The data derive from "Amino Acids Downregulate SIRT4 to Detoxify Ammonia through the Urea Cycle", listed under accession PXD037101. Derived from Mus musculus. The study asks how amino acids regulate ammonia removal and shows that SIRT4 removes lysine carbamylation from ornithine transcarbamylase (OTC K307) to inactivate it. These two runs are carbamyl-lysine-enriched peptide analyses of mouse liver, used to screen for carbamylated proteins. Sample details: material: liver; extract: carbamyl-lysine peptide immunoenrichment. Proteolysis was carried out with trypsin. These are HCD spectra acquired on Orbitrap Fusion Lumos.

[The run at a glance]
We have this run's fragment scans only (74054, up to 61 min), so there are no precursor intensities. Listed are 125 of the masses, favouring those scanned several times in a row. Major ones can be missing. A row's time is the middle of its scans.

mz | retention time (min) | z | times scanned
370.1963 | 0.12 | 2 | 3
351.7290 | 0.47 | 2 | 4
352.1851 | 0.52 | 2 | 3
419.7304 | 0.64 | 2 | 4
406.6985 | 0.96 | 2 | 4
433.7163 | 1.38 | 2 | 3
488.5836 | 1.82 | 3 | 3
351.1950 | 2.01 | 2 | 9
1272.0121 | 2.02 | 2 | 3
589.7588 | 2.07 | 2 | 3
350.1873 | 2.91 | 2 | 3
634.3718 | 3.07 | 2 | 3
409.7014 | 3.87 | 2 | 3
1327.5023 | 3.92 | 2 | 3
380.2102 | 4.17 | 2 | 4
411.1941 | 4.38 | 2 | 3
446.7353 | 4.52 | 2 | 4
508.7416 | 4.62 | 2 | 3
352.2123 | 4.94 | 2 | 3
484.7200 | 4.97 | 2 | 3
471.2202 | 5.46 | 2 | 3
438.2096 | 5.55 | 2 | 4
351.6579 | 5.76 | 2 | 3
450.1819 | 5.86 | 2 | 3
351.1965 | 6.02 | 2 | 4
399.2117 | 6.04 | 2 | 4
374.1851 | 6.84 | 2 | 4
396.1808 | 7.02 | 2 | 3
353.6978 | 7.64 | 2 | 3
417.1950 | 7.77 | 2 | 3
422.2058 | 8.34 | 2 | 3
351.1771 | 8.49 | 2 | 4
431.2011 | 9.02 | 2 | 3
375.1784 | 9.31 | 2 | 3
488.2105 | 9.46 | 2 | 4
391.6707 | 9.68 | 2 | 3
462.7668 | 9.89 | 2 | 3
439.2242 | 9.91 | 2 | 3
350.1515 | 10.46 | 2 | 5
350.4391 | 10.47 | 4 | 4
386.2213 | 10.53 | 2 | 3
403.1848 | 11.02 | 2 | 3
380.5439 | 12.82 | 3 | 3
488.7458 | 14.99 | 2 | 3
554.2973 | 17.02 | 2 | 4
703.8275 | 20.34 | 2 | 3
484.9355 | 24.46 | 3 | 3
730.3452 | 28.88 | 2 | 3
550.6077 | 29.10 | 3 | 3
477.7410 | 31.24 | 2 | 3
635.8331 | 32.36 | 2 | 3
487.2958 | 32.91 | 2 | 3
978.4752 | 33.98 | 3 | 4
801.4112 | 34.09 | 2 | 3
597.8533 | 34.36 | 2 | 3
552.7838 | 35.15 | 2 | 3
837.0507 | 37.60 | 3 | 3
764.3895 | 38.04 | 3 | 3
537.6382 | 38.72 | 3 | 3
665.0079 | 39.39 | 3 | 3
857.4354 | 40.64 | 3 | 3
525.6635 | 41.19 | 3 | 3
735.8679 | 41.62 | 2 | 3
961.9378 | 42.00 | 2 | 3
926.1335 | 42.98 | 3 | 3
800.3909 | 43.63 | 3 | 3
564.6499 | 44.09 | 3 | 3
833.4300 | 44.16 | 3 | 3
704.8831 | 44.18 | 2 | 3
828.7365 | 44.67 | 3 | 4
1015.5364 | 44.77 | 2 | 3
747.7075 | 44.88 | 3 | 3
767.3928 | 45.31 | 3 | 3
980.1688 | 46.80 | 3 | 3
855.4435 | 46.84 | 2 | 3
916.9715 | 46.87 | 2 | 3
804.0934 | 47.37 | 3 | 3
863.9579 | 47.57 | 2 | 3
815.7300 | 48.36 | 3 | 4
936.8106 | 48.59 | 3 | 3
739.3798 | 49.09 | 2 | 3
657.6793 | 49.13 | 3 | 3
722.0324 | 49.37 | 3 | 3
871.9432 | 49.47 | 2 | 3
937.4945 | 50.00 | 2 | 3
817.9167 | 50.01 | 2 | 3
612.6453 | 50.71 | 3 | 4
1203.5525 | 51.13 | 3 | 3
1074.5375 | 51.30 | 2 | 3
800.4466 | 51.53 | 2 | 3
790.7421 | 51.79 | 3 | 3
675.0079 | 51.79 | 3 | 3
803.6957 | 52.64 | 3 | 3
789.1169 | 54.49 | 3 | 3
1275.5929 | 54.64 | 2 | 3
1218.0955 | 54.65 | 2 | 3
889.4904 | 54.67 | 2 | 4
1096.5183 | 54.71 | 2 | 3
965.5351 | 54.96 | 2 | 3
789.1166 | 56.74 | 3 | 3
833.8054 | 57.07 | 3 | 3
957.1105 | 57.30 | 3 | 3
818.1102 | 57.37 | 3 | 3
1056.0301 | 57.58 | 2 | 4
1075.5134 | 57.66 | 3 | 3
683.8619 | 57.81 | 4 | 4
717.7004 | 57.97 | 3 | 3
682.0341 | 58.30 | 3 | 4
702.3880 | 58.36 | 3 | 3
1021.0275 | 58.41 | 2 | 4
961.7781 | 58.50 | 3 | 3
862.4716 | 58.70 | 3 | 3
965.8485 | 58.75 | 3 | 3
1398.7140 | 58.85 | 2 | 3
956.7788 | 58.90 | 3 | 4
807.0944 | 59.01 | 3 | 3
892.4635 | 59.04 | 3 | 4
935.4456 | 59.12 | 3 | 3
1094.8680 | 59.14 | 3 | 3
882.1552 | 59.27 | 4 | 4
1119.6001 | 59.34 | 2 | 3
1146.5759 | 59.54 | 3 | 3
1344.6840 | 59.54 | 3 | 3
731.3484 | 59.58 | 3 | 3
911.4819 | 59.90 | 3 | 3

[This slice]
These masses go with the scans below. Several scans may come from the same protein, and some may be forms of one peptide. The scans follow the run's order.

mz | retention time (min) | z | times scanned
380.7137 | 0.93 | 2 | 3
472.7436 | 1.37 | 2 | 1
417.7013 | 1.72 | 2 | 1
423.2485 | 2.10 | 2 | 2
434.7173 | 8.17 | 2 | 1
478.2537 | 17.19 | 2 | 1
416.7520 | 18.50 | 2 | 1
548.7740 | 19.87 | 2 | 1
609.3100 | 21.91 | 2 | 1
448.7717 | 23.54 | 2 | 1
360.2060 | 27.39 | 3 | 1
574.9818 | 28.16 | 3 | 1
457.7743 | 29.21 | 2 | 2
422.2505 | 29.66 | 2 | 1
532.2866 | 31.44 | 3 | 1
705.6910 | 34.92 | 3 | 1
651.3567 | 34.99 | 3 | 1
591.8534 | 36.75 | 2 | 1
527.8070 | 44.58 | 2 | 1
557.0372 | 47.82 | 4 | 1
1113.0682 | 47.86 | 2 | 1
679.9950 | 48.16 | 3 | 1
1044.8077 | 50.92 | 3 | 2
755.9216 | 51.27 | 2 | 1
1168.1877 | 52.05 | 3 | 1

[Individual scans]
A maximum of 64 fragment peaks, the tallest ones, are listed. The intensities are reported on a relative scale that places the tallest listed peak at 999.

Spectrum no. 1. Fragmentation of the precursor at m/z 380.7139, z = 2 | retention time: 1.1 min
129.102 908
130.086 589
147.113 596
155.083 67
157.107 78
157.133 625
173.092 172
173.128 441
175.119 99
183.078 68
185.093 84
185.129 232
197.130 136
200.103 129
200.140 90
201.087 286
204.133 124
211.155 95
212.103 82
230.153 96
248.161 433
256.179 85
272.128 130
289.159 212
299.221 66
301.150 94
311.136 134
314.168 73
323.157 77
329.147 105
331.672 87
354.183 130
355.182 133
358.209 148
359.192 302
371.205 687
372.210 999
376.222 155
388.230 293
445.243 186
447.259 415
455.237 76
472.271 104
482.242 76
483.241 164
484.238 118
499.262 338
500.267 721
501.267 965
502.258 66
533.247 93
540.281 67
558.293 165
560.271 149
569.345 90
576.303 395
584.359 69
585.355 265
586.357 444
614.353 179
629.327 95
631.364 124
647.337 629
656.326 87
First choice: LAEAQTK
P(correct): 0.99
Ion assignments:
y1 +K: 147.113
y2 +T: 248.161
y3 +Q: 376.222
y4 +A: 447.259
y5 +E: 576.303
y6 +A: 647.337
b2 +LA: 185.129
b3 +E: 314.168
y1-18: 129.102
y1-17: 130.086
y2-18: 230.153
y3-18: 358.209
y3-17: 359.192
y5-18: 558.293
y6-18: 629.327
a2: 157.133
int AQT: 301.150
int EAQ-18: 311.136
int EAQ: 329.147

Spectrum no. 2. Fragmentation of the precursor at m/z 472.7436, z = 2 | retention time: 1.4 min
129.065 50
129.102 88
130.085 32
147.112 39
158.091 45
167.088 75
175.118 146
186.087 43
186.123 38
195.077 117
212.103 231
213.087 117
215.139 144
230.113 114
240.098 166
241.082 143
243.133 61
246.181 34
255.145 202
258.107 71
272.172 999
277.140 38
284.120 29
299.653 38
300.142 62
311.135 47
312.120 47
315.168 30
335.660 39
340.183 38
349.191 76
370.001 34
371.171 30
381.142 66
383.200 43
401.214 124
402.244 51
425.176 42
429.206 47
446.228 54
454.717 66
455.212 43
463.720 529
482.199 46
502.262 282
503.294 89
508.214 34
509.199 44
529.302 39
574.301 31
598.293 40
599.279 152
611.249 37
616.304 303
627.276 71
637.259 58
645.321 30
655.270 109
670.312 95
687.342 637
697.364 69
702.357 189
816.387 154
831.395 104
First choice: IEGAQNQGK
P(correct): 0.90
Ion assignments:
y1 +K: 147.112
y4 +NQG: 446.228
y5 +Q: 574.301
y6 +A: 645.321
y7 +G: 702.357
y8 +E: 831.395
b2 +IE: 243.133
y1-18: 129.102
y1-17: 130.085
y2-18: 186.123
y3-17: 315.168
y4-17: 429.206
a2: 215.139
Probable second peptide in the scan: QEANTEPR, charge 2, m/z 472.73; its peaks: y1 175.118, b2 258.107, y2 272.172, y3 401.214, y4 502.262, y5 616.304, y6 687.342

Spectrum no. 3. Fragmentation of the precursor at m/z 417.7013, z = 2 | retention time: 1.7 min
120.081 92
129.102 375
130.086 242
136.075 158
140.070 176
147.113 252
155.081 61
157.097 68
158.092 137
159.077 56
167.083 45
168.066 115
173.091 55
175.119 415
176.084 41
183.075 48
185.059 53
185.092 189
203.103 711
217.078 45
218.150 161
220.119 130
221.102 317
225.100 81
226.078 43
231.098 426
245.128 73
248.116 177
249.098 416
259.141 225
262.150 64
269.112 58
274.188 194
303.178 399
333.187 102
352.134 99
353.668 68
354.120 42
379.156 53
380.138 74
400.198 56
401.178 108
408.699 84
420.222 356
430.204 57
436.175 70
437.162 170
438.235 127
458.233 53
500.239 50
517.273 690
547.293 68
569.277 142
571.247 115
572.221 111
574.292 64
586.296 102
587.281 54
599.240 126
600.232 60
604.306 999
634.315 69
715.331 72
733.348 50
First choice: TESPSASR
P(correct): 0.99
Ion assignments:
y1 +R: 175.119
y2 +S: 262.150
y3 +A: 333.187
y4 +S: 420.222
y5 +P: 517.273
y5^2: 259.141
y6 +S: 604.306
y7 +E: 733.348
b2 +TE: 231.098
y1-17: 158.092
y2-17: 245.128
y6-18: 586.296
y6-17: 587.281
y7-18: 715.331
a2: 203.103
parent-18^2: 408.699
int SP-28: 157.097
int SA: 159.077
int SP-18: 167.083
int SP: 185.092

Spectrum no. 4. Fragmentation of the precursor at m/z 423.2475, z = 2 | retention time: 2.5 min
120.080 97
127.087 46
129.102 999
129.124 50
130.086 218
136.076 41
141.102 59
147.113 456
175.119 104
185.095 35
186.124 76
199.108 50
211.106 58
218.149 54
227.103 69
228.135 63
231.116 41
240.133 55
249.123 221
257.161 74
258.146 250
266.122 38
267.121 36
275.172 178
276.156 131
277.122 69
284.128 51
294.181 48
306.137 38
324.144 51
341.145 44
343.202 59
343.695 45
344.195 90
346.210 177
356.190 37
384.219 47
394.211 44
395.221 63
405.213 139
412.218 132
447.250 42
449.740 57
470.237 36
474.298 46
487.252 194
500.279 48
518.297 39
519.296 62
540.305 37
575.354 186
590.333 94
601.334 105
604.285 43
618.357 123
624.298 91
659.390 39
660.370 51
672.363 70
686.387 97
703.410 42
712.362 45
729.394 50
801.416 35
First choice: [Carbamyl]-VQTKAGAK
P(correct): 0.75
Competing matches: VQTK[Carbamyl]AGAK - 0.10
The doubt is over which residue is modified.
Ion assignments for the leading candidate:
y1 +K: 147.113
y2 +A: 218.149
y3 +G: 275.172
y4 +A: 346.210
y5 +K: 474.298
y6 +T: 575.354
y7 +Q: 703.410
b4: 500.279
y1-18: 129.102
y1-17: 130.086
y3-18: 257.161
y3-17: 258.146
y7-17: 686.387
y7-18^2: 343.202
y7-17^2: 343.695
a3: 344.195

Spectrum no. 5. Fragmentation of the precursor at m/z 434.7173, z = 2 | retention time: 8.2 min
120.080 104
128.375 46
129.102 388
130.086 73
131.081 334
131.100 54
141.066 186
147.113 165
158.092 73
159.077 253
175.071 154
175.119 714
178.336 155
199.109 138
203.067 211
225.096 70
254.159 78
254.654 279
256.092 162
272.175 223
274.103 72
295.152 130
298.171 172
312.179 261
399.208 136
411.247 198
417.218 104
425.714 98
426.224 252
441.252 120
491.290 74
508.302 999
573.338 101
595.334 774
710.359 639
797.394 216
First choice: ASDSPVHR
P(correct): 0.99
Ion assignments:
y1 +R: 175.119
y2 +H: 312.179
y3 +V: 411.247
y4 +P: 508.302
y4^2: 254.654
y5 +S: 595.334
y5^2: 298.171
y6 +D: 710.359
y7 +S: 797.394
b2 +AS: 159.077
b3 +D: 274.103
y1-17: 158.092
y2-17: 295.152
b2-18: 141.066
b3-18: 256.092
a2: 131.081
parent-18^2: 425.714
int SD-28: 175.071
int SD: 203.067

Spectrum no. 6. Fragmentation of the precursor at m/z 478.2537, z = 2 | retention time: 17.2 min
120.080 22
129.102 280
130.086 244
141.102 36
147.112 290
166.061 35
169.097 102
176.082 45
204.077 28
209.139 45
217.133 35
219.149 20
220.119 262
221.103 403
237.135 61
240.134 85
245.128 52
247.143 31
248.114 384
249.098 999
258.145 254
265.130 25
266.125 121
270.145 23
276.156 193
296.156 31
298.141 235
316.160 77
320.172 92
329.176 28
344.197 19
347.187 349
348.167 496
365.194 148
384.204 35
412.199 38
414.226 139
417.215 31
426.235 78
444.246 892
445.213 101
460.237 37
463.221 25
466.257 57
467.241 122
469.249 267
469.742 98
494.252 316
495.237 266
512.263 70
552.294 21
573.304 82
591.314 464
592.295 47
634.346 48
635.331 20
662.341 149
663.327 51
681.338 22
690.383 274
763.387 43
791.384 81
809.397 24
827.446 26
First choice: QHVFPAEK
P(correct): 0.99
Ion assignments:
y1 +K: 147.112
y2 +E: 276.156
y4 +PA: 444.246
y5 +F: 591.314
y6 +V: 690.383
y7 +H: 827.446
y7^2: 414.226
b2 +QH: 266.125
b3 +V: 365.194
b4 +F: 512.263
b7 +PAE: 809.397
y1-18: 129.102
y1-17: 130.086
y2-18: 258.145
y4-18: 426.235
y5-18: 573.304
b2-18: 248.114
b2-17: 249.098
b3-17: 348.167
b4-18: 494.252
b4-17: 495.237
b5-17: 592.295
b6-18: 662.341
b6-17: 663.327
b7-18: 791.384
parent-18^2: 469.249
parent-17^2: 469.742
int PA-28: 141.102
int PA: 169.097
int HV-28: 209.139
int FP-28: 217.133
int VF-28: 219.149
int HV: 237.135
int FP: 245.128
int VF: 247.143
int PAE: 298.141
int VFP: 344.197
int HVF: 384.204
immonium F: 120.080

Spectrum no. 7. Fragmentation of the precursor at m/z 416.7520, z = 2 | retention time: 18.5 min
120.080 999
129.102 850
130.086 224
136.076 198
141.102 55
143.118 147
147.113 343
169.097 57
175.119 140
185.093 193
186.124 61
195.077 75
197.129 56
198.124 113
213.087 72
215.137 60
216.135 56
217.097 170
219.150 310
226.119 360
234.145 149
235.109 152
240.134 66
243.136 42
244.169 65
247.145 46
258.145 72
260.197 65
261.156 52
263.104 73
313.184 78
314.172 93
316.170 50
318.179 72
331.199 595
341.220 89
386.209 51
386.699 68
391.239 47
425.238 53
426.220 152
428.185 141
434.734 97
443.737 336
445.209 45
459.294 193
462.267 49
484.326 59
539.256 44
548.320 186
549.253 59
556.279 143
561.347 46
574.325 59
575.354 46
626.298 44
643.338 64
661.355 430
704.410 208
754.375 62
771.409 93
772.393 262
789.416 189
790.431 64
First choice: KEIAMIK
P(correct): 0.90
Ion assignments:
y1 +K: 147.113
y2 +I: 260.197
y3 +M: 391.239
y4 +A: 462.267
y5 +I: 575.354
y6 +E: 704.410
b2 +KE: 258.145
y1-18: 129.102
y1-17: 130.086
b2-18: 240.134
b4-17: 425.238
b5-17: 556.279
Probable second peptide in the scan: VFDPQSDKPSK, charge 3, m/z 416.55; its peaks: y2 234.145, b2 247.145, y3 331.199, y4 459.294, y6 661.355, y7 789.416

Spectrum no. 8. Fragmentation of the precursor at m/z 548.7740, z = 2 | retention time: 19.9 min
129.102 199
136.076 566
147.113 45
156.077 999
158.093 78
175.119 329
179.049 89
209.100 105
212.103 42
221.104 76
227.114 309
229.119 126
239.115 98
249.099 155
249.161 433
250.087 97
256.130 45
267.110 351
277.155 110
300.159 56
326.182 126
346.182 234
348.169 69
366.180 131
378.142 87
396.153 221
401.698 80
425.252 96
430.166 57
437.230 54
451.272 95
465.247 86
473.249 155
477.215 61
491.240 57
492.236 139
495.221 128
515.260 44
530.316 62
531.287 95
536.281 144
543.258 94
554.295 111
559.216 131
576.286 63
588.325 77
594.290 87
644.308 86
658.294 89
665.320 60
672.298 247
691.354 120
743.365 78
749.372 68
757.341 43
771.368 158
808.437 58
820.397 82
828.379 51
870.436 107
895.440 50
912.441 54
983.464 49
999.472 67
First choice: LYEHEVVAH
P(correct): 0.99
Ion assignments:
y1 +H: 156.077
y2 +A: 227.114
y3 +V: 326.182
y4 +V: 425.252
y5 +E: 554.295
y6 +H: 691.354
y6^2: 346.182
y7 +E: 820.397
y8 +Y: 983.464
y8^2: 492.236
b2 +LY: 277.155
b4 +EH: 543.258
b5 +E: 672.298
b6 +V: 771.368
b7 +V: 870.436
y5-18: 536.281
y7-18^2: 401.698
a2: 249.161
a4: 515.260
a5: 644.308
int EV: 229.119
int EH-28: 239.115
int EH-18: 249.099
int EH: 267.110
int HEV-18: 348.169
int HEV: 366.180
int EHE-18: 378.142
int EHE: 396.153
int HEVV: 465.247
int EHEV: 495.221
int YEHE: 559.216
immonium Y: 136.076

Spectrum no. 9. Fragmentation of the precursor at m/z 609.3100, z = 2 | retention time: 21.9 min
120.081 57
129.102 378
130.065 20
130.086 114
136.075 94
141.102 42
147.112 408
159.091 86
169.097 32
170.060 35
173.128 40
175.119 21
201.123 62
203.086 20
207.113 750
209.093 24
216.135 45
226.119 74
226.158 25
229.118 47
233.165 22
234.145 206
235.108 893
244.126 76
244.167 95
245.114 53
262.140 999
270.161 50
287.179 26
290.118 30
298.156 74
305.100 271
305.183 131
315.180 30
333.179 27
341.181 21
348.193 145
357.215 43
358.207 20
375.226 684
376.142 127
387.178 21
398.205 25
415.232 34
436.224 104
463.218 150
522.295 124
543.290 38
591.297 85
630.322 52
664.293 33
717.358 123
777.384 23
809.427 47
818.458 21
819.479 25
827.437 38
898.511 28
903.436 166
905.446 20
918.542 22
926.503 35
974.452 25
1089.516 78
First choice: KWWSSGAGNPK
P(correct): 0.99
Ion assignments:
y1 +K: 147.112
y2 +P: 244.167
y3 +N: 358.207
y4 +G: 415.232
y6 +GA: 543.290
y7 +S: 630.322
y8 +S: 717.358
y9 +W: 903.436
y10 +W: 1089.516
b2 +KW: 315.180
b9: 974.452
y1-18: 129.102
y1-17: 130.086
y2-18: 226.158
y3-17: 341.181
y4-17: 398.205
b2-17: 298.156
immonium W: 159.091

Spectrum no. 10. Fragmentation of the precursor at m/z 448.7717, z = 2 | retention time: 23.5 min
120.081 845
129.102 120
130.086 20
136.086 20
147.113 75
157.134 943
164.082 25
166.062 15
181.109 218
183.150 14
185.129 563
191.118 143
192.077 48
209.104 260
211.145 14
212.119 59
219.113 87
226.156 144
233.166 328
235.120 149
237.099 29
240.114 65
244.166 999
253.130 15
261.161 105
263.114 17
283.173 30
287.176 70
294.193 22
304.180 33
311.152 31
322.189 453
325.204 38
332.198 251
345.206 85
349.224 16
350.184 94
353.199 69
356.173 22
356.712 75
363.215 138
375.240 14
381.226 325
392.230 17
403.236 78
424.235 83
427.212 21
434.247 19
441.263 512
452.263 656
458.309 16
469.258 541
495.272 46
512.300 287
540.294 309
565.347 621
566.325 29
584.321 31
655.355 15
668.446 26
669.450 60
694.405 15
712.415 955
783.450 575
First choice: LAFIAHPK
P(correct): 0.99
Ion assignments:
y1 +K: 147.113
y2 +P: 244.166
y3 +H: 381.226
y4 +A: 452.263
y5 +I: 565.347
y6 +F: 712.415
y6^2: 356.712
y7 +A: 783.450
y7^2: 392.230
b2 +LA: 185.129
b3 +F: 332.198
y1-18: 129.102
y1-17: 130.086
y2-18: 226.156
y3-18: 363.215
a2: 157.134
int AH-28: 181.109
int AF-28: 191.118
int AH: 209.104
int AF: 219.113
int FI-28: 233.166
int HP: 235.120
int FI: 261.161
int IAH: 322.189
int AFIA: 403.236
int FIAH: 469.258
immonium F: 120.081

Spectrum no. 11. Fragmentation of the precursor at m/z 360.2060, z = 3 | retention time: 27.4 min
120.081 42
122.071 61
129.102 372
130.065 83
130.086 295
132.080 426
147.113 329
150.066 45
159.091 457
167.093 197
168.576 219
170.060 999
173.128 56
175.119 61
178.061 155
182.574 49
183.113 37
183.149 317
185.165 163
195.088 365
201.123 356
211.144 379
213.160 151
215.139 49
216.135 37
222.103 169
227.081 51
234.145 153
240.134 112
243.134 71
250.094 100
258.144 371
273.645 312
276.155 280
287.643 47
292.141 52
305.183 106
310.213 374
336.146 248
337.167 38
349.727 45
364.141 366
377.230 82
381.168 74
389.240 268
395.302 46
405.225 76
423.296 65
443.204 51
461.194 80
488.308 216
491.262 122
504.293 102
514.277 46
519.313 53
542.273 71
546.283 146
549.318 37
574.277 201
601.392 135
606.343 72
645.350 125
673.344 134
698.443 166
First choice: WGHPLVIEK
P(correct): 0.99
Ion assignments:
y1 +K: 147.113
y2 +E: 276.155
y3 +I: 389.240
y4 +V: 488.308
y5 +L: 601.392
y6 +P: 698.443
y6^2: 349.727
b3 +WGH: 381.168
y1-18: 129.102
y1-17: 130.086
y2-18: 258.144
int GHP: 292.141
int PLV: 310.213
int GHPL: 405.225
int PLVI: 423.296
immonium W: 159.091

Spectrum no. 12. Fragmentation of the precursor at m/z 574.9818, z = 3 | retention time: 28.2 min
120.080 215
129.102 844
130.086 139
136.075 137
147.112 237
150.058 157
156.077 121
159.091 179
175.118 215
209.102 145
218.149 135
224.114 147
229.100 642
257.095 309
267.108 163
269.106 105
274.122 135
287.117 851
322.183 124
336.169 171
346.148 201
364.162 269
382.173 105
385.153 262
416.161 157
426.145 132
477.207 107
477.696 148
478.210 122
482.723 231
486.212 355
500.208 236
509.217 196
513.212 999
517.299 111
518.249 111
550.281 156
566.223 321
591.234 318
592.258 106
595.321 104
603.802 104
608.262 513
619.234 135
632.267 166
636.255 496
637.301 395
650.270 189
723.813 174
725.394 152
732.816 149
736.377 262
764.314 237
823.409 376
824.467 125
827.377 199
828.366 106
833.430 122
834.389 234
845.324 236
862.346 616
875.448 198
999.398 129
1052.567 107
First choice: KLYEHEVVAHWIAK
P(correct): 0.90
Ion assignments:
y1 +K: 147.112
y2 +A: 218.149
y7: 824.467
y10^2 +HEV: 595.321
y1-18: 129.102
y1-17: 130.086
immonium Y: 136.075
immonium W: 159.091

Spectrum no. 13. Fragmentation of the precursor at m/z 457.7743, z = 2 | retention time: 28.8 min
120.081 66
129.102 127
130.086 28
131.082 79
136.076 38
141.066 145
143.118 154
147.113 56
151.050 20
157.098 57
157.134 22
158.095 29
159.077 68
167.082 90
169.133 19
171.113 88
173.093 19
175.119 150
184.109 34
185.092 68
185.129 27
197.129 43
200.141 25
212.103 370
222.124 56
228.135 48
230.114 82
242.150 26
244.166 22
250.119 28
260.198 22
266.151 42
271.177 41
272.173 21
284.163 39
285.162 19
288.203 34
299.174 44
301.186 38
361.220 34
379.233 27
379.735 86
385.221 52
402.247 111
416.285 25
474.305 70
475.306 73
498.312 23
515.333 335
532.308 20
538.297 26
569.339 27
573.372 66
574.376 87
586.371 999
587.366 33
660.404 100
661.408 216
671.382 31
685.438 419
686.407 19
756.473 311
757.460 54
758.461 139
First choice: GTAVALNIR
P(correct): 0.99
Ion assignments:
y1 +R: 175.119
y2 +I: 288.203
y3 +N: 402.247
y4 +L: 515.333
y5 +A: 586.371
y6 +V: 685.438
y7 +A: 756.473
b2 +GT: 159.077
b3 +A: 230.114
y1-17: 158.095
y2-17: 271.177
y3-17: 385.221
y5-17: 569.339
b2-18: 141.066
b3-18: 212.103
a2: 131.082
int AV-28: 143.118
int AL-28: 157.134
int AV: 171.113
int TA: 173.093
int AL: 185.129
int LN-28: 200.141
int LN: 228.135
int AVA: 242.150
int ALN: 299.174

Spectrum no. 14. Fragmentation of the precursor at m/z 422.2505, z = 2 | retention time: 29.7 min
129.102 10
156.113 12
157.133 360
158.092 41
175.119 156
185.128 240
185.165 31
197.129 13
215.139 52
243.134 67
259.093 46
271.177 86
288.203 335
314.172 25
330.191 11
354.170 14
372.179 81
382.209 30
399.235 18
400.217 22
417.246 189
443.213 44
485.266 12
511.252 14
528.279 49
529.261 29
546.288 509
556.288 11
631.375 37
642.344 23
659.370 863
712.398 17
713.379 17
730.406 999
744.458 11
First choice: IAIEEIR
P(correct): 0.99
Ion assignments:
y1 +R: 175.119
y2 +I: 288.203
y3 +E: 417.246
y4 +E: 546.288
y5 +I: 659.370
y5^2: 330.191
y6 +A: 730.406
b2 +IA: 185.128
y1-17: 158.092
y2-17: 271.177
y3-18: 399.235
y3-17: 400.217
y4-18: 528.279
y4-17: 529.261
y5-17: 642.344
y6-18: 712.398
y6-17: 713.379
a2: 157.133
int IE-28: 215.139
int IE: 243.134
int EE: 259.093
int AIE: 314.172
int IEE: 372.179
int AIEE: 443.213

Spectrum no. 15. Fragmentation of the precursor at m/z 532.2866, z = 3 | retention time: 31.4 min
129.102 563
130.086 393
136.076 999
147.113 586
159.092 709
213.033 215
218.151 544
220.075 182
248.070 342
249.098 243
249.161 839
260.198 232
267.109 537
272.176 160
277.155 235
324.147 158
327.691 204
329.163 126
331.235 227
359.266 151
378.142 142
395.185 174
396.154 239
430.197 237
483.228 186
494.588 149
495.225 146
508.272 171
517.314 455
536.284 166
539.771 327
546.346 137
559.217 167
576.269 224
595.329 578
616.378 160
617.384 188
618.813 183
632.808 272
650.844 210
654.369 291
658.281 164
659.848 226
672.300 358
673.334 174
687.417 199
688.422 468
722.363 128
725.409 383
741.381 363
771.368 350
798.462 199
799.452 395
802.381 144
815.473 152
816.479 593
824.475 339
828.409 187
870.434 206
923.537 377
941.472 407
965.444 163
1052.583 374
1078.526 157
Compared with scan 12, this peptide measures about 128.09 Da lighter. The peaks in common include that scan's y1, y2, y7 and y10^2.
First choice: LYEHEVVAHWIAK
P(correct): 0.99
Ion assignments:
y1 +K: 147.113
y2 +A: 218.151
y3 +I: 331.235
y4 +W: 517.314
y5 +H: 654.369
y5^2: 327.691
y6 +A: 725.409
y7 +V: 824.475
y8 +V: 923.537
y9 +E: 1052.583
y10^2 +H: 595.329
y11^2 +E: 659.848
y12^2 +Y: 741.381
y12^3: 494.588
b2 +LY: 277.155
b5 +EHE: 672.300
b6 +V: 771.368
b7 +V: 870.434
b8 +A: 941.472
b9 +H: 1078.526
b9^2: 539.771
b10^2 +W: 632.808
y1-18: 129.102
y1-17: 130.086
y11-18^2: 650.844
a2: 249.161
int EH-18: 249.098
int EH: 267.109
int HW: 324.147
int EHE-18: 378.142
int AHW: 395.185
int EHE: 396.154
int YEHE: 559.217
immonium Y: 136.076
immonium W: 159.092
Probable second peptide in the scan: SC[Carbamidomethyl]QAAWVLK, charge 2, m/z 531.77; its peaks: b2 248.070, y2 260.198, y3 359.266, y5 616.378, y6 687.417, y7 815.473

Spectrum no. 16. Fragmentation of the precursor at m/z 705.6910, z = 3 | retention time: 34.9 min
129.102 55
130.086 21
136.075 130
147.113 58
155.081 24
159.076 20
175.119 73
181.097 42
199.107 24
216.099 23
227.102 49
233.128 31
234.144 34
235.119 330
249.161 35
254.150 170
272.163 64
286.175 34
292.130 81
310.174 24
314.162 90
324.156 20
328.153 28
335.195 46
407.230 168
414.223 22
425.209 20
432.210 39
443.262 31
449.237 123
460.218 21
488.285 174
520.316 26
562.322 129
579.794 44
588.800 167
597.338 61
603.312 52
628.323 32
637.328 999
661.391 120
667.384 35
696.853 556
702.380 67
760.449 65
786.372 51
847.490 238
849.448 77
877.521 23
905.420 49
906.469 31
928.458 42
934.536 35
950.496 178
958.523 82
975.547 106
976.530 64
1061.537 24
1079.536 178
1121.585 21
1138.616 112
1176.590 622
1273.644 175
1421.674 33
First choice: KKGEPGPPDC[Carbamidomethyl]DGPLFLPYK
P(correct): 0.90
Ion assignments:
y1 +K: 147.113
y2 +Y: 310.174
y3 +P: 407.230
y4 +L: 520.316
y5 +F: 667.384
y7 +PL: 877.521
y8 +G: 934.536
y12: 1421.674
b2^2 +KK: 129.102
b4 +GE: 443.262
b6 +PG: 597.338
b9 +PPD: 906.469
y1-17: 130.086
immonium Y: 136.075
Probable second peptide in the scan: ASIYQSVVINTSK, charge 2, m/z 705.39; its peaks: b2 159.076, y2 234.144, b3 272.163, y3 335.195, y4 449.237, y5 562.322, y6 661.391, y8 847.490, y9 975.547, y10 1138.616

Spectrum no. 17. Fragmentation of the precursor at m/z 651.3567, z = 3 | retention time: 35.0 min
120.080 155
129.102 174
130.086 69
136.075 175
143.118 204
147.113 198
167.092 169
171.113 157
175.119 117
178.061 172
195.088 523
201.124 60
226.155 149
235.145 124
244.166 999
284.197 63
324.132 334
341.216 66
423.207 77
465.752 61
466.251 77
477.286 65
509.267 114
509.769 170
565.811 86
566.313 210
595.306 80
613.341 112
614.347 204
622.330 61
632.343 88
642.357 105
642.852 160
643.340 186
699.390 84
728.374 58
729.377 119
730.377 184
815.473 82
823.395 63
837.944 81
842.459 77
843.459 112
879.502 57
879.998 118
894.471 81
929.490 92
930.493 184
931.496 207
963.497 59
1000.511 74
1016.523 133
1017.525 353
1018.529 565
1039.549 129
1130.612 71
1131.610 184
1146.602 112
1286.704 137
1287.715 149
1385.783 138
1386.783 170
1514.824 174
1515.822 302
First choice: GHEVTVLRPSASIFVDPK
P(correct): 0.90
Ion assignments:
y1 +K: 147.113
y2 +P: 244.166
y9: 963.497
y16^2: 879.502
b2 +GH: 195.088
b3 +E: 324.132
b4 +V: 423.207
y1-18: 129.102
y1-17: 130.086
y2-18: 226.155
b11-17: 1130.612
b11-17^2: 565.811
b17-18^2: 894.471
a2: 167.092
immonium F: 120.080
y16^2 M+1: 879.998

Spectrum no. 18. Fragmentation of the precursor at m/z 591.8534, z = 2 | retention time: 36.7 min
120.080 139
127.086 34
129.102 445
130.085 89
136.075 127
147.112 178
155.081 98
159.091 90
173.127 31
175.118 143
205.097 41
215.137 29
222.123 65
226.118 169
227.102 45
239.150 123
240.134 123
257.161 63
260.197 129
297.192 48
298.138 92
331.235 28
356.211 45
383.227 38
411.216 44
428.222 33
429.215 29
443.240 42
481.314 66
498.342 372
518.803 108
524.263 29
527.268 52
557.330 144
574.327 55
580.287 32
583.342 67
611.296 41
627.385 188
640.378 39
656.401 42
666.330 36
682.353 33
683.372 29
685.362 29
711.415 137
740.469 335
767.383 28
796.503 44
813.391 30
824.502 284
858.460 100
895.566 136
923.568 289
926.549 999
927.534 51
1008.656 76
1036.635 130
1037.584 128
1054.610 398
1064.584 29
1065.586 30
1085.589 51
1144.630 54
First choice: KQWLEPLLR
P(correct): 0.99
Ion assignments:
y1 +R: 175.118
y4 +PLL: 498.342
y5 +E: 627.385
y6 +L: 740.469
y7 +W: 926.549
y8 +Q: 1054.610
b2 +KQ: 257.161
b3 +W: 443.240
b5 +LE: 685.362
y4-17: 481.314
y8-17: 1037.584
y8-18^2: 518.803
b2-18: 239.150
b2-17: 240.134
parent-17^2: 583.342
int EP: 227.102
int WLE: 429.215
immonium W: 159.091

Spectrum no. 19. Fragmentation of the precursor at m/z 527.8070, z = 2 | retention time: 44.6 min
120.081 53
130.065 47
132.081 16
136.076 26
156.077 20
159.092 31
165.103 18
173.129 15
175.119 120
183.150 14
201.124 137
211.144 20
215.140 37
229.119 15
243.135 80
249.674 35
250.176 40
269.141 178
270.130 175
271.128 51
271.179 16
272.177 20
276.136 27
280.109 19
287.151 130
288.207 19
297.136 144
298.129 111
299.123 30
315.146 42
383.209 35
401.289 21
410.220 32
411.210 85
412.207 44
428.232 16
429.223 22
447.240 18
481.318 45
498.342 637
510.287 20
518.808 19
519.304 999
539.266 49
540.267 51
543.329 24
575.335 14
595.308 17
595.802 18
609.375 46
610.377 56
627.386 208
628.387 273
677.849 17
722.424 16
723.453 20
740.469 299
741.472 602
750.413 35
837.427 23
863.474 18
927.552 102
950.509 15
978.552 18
Compared with scan 18, the neutral mass is about 128.09 Da lighter. Recurring here: that scan's y1, y4, y5 and y6. Shifted by that mass: scan 18's b3 to 315.146 (b2 here).
First choice: QWLEPLLR
P(correct): 0.99
Ion assignments:
y1 +R: 175.119
y2 +L: 288.207
y3 +L: 401.289
y4 +P: 498.342
y4^2: 249.674
y5 +E: 627.386
y6 +L: 740.469
b2 +QW: 315.146
b3 +L: 428.232
y2-17: 271.179
y4-17: 481.318
y5-18: 609.375
b2-18: 297.136
b3-18: 410.220
b4-18: 539.266
b7-17: 863.474
a2: 287.151
parent-18^2: 518.808
immonium W: 159.092

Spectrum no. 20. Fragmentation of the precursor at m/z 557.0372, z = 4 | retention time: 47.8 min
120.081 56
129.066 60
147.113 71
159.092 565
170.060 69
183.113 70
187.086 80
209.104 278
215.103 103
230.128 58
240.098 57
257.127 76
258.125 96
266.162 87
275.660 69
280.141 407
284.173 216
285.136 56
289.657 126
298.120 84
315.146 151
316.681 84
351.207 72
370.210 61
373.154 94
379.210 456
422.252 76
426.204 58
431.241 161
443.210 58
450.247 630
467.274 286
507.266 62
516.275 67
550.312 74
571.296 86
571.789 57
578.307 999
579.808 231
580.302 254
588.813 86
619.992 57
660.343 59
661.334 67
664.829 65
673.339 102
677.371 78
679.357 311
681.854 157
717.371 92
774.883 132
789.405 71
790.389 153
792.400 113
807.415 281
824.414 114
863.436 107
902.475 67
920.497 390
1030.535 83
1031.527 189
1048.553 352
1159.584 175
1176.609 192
First choice: AHAVAQVDAWQQLQTFFHK
P(correct): 0.99
Ion assignments:
y1 +K: 147.113
y2 +H: 284.173
y3 +F: 431.241
y5 +TF: 679.357
y6 +Q: 807.415
y7 +L: 920.497
y8 +Q: 1048.553
y9 +Q: 1176.609
y9^2: 588.813
y10^2 +W: 681.854
y11^2 +A: 717.371
y12^2 +D: 774.883
b2 +AH: 209.104
b3 +A: 280.141
b4 +V: 379.210
b5 +A: 450.247
b6 +Q: 578.307
b6^2: 289.657
b7 +V: 677.371
b8 +D: 792.400
b9 +A: 863.436
b15^2: 824.414
y2-18: 266.162
y6-18: 789.405
y6-17: 790.389
y8-18: 1030.535
y8-17: 1031.527
y8-17^2: 516.275
y9-18^2: 579.808
y9-17^2: 580.302
y10-17^2: 673.339
b7-17: 660.343
a5: 422.252
a6: 550.312
int VD: 215.103
int AW-28: 230.128
int AW: 258.125
int FH: 285.136
int WQ: 315.146
int QQL: 370.210
immonium F: 120.081
immonium W: 159.092

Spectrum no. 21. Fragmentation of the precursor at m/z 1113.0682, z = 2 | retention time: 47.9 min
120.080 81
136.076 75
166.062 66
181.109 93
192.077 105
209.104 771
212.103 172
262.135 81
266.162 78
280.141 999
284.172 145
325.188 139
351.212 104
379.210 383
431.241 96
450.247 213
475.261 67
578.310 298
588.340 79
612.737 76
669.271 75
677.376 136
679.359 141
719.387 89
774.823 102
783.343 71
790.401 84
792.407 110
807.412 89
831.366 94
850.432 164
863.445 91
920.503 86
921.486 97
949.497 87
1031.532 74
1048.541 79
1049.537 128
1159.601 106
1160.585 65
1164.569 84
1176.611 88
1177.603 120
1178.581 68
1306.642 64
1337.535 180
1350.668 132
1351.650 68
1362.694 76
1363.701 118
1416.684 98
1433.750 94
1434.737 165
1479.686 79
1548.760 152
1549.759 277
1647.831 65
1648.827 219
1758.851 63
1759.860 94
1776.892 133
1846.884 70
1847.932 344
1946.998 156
Same neutral mass as scan 20, at another charge and at about the same time. Recurring here: scan 20's b8, b9, y2, y3, y5, y6, y7 and y9.
First choice: AHAVAQVDAWQQLQTFFHK
P(correct): 0.99
Ion assignments:
y2 +HK: 284.172
y3 +F: 431.241
y5 +TF: 679.359
y6 +Q: 807.412
y7 +L: 920.503
y9 +QQ: 1176.611
y10 +W: 1362.694
y11 +A: 1433.750
y12 +D: 1548.760
b2 +AH: 209.104
b3 +A: 280.141
b4 +V: 379.210
b5 +A: 450.247
b6 +Q: 578.310
b7 +V: 677.376
b8 +D: 792.407
b9 +A: 863.445
b10 +W: 1049.537
b15: 1647.831
y2-18: 266.162
y6-17: 790.401
y8-17: 1031.532
y9-17: 1159.601
y14-17: 1758.851
b3-18: 262.135
b16-18: 1776.892
a2: 181.109
immonium F: 120.080
y10 M+1: 1363.701
y12 M+1: 1549.759
y14-17 M+1: 1759.860

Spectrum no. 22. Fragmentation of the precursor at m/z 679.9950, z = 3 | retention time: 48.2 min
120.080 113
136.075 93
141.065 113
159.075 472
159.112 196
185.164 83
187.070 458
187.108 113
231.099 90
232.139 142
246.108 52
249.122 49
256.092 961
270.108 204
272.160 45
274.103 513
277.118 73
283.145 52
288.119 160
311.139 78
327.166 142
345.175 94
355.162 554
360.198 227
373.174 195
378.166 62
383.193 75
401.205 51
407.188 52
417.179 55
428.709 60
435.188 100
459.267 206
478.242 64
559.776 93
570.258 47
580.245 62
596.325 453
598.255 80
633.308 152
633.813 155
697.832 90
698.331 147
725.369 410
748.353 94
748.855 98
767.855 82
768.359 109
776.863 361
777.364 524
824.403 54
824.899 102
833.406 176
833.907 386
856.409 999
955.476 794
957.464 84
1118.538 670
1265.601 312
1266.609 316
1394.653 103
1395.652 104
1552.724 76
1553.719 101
First choice: DASVIGTEFYVMEHVQGR
P(correct): 0.99
Ion assignments:
y2 +GR: 232.139
y3 +Q: 360.198
y4 +V: 459.267
y5 +H: 596.325
y6 +E: 725.369
y7 +M: 856.409
y7^2: 428.709
y8 +V: 955.476
y8^2: 478.242
y9 +Y: 1118.538
y9^2: 559.776
y10 +F: 1265.601
y10^2: 633.308
y11 +E: 1394.653
y11^2: 697.832
y12^2 +T: 748.353
y13 +G: 1552.724
y13^2: 776.863
y14^2 +I: 833.406
b2 +DA: 187.070
b3 +S: 274.103
b4 +V: 373.174
y13-18^2: 767.855
y14-18^2: 824.403
y14-17^2: 824.899
b3-18: 256.092
b4-18: 355.162
a2: 159.075
a3: 246.108
a4: 345.175
int SV-28: 159.112
int SV: 187.108
int TE: 231.099
int EF-28: 249.122
int GTE-18: 270.108
int IGT: 272.160
int EF: 277.118
int FY-28: 283.145
int GTE: 288.119
int FY: 311.139
int TEF: 378.166
int IGTE: 401.205
int GTEF: 435.188
immonium F: 120.080
immonium Y: 136.075
y10^2 M+1: 633.813
y11^2 M+1: 698.331
y12^2 M+1: 748.855
y13-18^2 M+1: 768.359
y13^2 M+1: 777.364
y10 M+1: 1266.609
y11 M+1: 1395.652
y13 M+1: 1553.719

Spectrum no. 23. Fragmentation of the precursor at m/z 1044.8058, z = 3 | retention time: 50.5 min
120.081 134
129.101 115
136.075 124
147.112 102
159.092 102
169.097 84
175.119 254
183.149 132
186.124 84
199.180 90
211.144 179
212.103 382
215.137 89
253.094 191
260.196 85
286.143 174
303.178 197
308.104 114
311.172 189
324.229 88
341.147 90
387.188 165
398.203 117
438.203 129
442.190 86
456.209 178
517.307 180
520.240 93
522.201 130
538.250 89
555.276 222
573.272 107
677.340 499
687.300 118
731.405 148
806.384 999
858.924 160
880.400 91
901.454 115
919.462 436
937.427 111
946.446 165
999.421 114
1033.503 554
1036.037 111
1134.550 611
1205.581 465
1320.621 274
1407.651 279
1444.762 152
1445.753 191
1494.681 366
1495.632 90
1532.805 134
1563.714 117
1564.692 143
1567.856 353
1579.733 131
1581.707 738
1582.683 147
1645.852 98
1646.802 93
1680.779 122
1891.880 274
First choice: GDITSVFC[Carbamidomethyl]MTEPNVSSSDATNIEC[Carbamidomethyl]TIQR
P(correct): 0.99
Ion assignments:
y1 +R: 175.119
y2 +Q: 303.178
y4 +TI: 517.307
y5 +C[Carbamidomethyl]: 677.340
y6 +E: 806.384
y7 +I: 919.462
y8 +N: 1033.503
y9 +T: 1134.550
y10 +A: 1205.581
y11 +D: 1320.621
y12 +S: 1407.651
y13 +S: 1494.681
y14 +S: 1581.707
y15 +V: 1680.779
y17 +PN: 1891.880
y17^2: 946.446
b3 +GDI: 286.143
b4 +T: 387.188
b8: 880.400
y7-18: 901.454
y14-18: 1563.714
y14-17: 1564.692
y17-18^2: 937.427
b5-18: 456.209
b6-18: 555.276
int PN: 212.103
int IT: 215.137
int FC[Carbamidomethyl]: 308.104
int PNV: 311.172
int EPN: 341.147
int PNVS: 398.203
int TEPN: 442.190
immonium F: 120.081

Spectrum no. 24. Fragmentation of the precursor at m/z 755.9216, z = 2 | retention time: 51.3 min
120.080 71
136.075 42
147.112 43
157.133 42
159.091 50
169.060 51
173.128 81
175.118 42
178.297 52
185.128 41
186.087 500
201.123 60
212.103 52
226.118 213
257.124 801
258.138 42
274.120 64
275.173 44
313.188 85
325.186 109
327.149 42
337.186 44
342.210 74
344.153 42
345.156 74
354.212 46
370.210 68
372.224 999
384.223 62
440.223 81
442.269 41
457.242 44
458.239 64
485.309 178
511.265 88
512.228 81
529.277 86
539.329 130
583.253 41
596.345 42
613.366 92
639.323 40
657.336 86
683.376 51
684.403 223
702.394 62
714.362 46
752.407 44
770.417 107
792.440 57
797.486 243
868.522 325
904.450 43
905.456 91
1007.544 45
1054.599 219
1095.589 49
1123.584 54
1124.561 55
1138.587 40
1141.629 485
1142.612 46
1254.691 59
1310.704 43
First choice: ANAISWALAQIPQK
P(correct): 0.99
Ion assignments:
y1 +K: 147.112
y2 +Q: 275.173
y3 +P: 372.224
y4 +I: 485.309
y5 +Q: 613.366
y6 +A: 684.403
y7 +L: 797.486
y8 +A: 868.522
y9 +W: 1054.599
y10 +S: 1141.629
b2 +AN: 186.087
b3 +A: 257.124
b4 +I: 370.210
b5 +S: 457.242
b7 +WA: 714.362
y3-18: 354.212
y5-17: 596.345
b2-17: 169.060
a4: 342.210
int AI-28: 157.133
int IS-28: 173.128
int AI: 185.128
int IS: 201.123
int PQ: 226.118
int SW: 274.120
int LAQ: 313.188
int SWA: 345.156
int ALAQ: 384.223
int AISW: 458.239
immonium W: 159.091

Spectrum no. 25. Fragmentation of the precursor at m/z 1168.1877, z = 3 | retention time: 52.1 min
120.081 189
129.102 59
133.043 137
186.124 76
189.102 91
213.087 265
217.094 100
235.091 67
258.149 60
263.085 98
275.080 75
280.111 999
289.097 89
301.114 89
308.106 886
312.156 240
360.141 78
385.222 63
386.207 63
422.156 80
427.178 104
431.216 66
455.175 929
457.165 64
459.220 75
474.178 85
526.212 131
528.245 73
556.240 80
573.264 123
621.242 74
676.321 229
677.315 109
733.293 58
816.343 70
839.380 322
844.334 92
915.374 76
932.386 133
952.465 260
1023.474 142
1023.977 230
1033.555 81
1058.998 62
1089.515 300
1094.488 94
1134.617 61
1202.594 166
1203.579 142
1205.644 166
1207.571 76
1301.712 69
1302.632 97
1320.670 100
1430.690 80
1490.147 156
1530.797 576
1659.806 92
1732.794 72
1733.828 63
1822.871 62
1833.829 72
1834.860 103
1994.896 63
First choice: C[Carbamidomethyl]FFAPDVFNC[Carbamidomethyl]QAPDTGNMEVLHLYGSEQQK
P(correct): 0.90
Ion assignments:
y6: 676.321
y7 +Y: 839.380
y8 +L: 952.465
y9 +H: 1089.515
y10 +L: 1202.594
y12 +EV: 1430.690
y15 +GNM: 1732.794
y16 +T: 1833.829
y18^2 +PD: 1023.474
y19^2 +A: 1058.998
b2 +C[Carbamidomethyl]F: 308.106
b3 +F: 455.175
b4 +A: 526.212
y1-18: 129.102
y2-17: 258.149
y3-17: 386.207
a1: 133.043
a2: 280.111
a3: 427.178
int PD: 213.087
int NC[Carbamidomethyl]: 275.080
int PDVF: 459.220
int PDVFN: 573.264
int PDVFNC[Carbamidomethyl]: 733.293
immonium F: 120.081
y18^2 M+1: 1023.977

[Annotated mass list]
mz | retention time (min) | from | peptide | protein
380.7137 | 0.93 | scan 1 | LAEAQTK | Rrbp1 (or a close relative)
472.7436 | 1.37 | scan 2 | IEGAQNQGK | Rrbp1
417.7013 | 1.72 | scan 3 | TESPSASR | Acad11
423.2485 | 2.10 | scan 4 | [Carbamyl]-VQTKAGAK (site uncertain) | Rpl29
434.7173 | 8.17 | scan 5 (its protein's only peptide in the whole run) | ASDSPVHR | Myo9b (or a close relative) (rests on one peptide)
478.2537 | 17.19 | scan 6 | QHVFPAEK | Acad11
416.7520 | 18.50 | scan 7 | KEIAMIK | Acad11
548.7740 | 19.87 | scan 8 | LYEHEVVAH | Acad11
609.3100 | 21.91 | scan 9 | KWWSSGAGNPK | Acad11
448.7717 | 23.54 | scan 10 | LAFIAHPK | Rpl29
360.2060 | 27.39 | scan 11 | WGHPLVIEK | Acad11
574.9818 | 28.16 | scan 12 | KLYEHEVVAHWIAK | Acad11
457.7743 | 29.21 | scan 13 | GTAVALNIR | Ugt2b35
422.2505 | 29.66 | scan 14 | IAIEEIR | Acad11 (or a close relative)
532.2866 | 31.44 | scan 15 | LYEHEVVAHWIAK | Acad11
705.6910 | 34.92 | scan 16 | KKGEPGPPDC[Carbamidomethyl]DGPLFLPYK | Rrbp1
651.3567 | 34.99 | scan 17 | GHEVTVLRPSASIFVDPK | Ugt2b35
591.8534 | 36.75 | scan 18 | KQWLEPLLR | Acad11
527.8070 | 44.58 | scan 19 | QWLEPLLR | Acad11
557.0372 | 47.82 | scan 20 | AHAVAQVDAWQQLQTFFHK | Acot2
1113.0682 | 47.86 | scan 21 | AHAVAQVDAWQQLQTFFHK | Acot2
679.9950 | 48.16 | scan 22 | DASVIGTEFYVMEHVQGR | Acad11
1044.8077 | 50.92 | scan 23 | GDITSVFC[Carbamidomethyl]MTEPNVSSSDATNIEC[Carbamidomethyl]TIQR | Acad11
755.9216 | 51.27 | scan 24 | ANAISWALAQIPQK | Ugt2b35
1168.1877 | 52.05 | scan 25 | C[Carbamidomethyl]FFAPDVFNC[Carbamidomethyl]QAPDTGNMEVLHLYGSEQQK | Acad11

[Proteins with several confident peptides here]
- Scans 1, 2 and 16: 3 peptides of Ribosome-binding protein 1 (Rrbp1, Q99PL5). These scans cover residues 432-440, 836-854 and 1258-1264 of its 1605 residues. 1 of the peptides could also come from a close relative.
- Scans 3, 6, 7, 8, 9, 11, 12, 14, 15, 18, 19, 22, 23 and 25: 14 peptides of Acyl-CoA dehydrogenase family member 11 (Acad11, Q80XL6). These scans cover residues 108-125, 391-398, 414-422, 458-524, 535-545, 555-562, 662-675, 678-684 and 704-710 of its 779 residues. 1 of the peptides could also come from a close relative.
- Scans 4 and 10: 2 peptides of Large ribosomal subunit protein eL29 (Rpl29, P47915). These scans cover residues 94-101 and 123-130 of its 160 residues.
- Scans 13, 17 and 24: 3 peptides of UDP-glucuronosyltransferase (Ugt2b35, Q8BJL9). These scans cover residues 50-67, 321-334 and 410-418 of its 529 residues.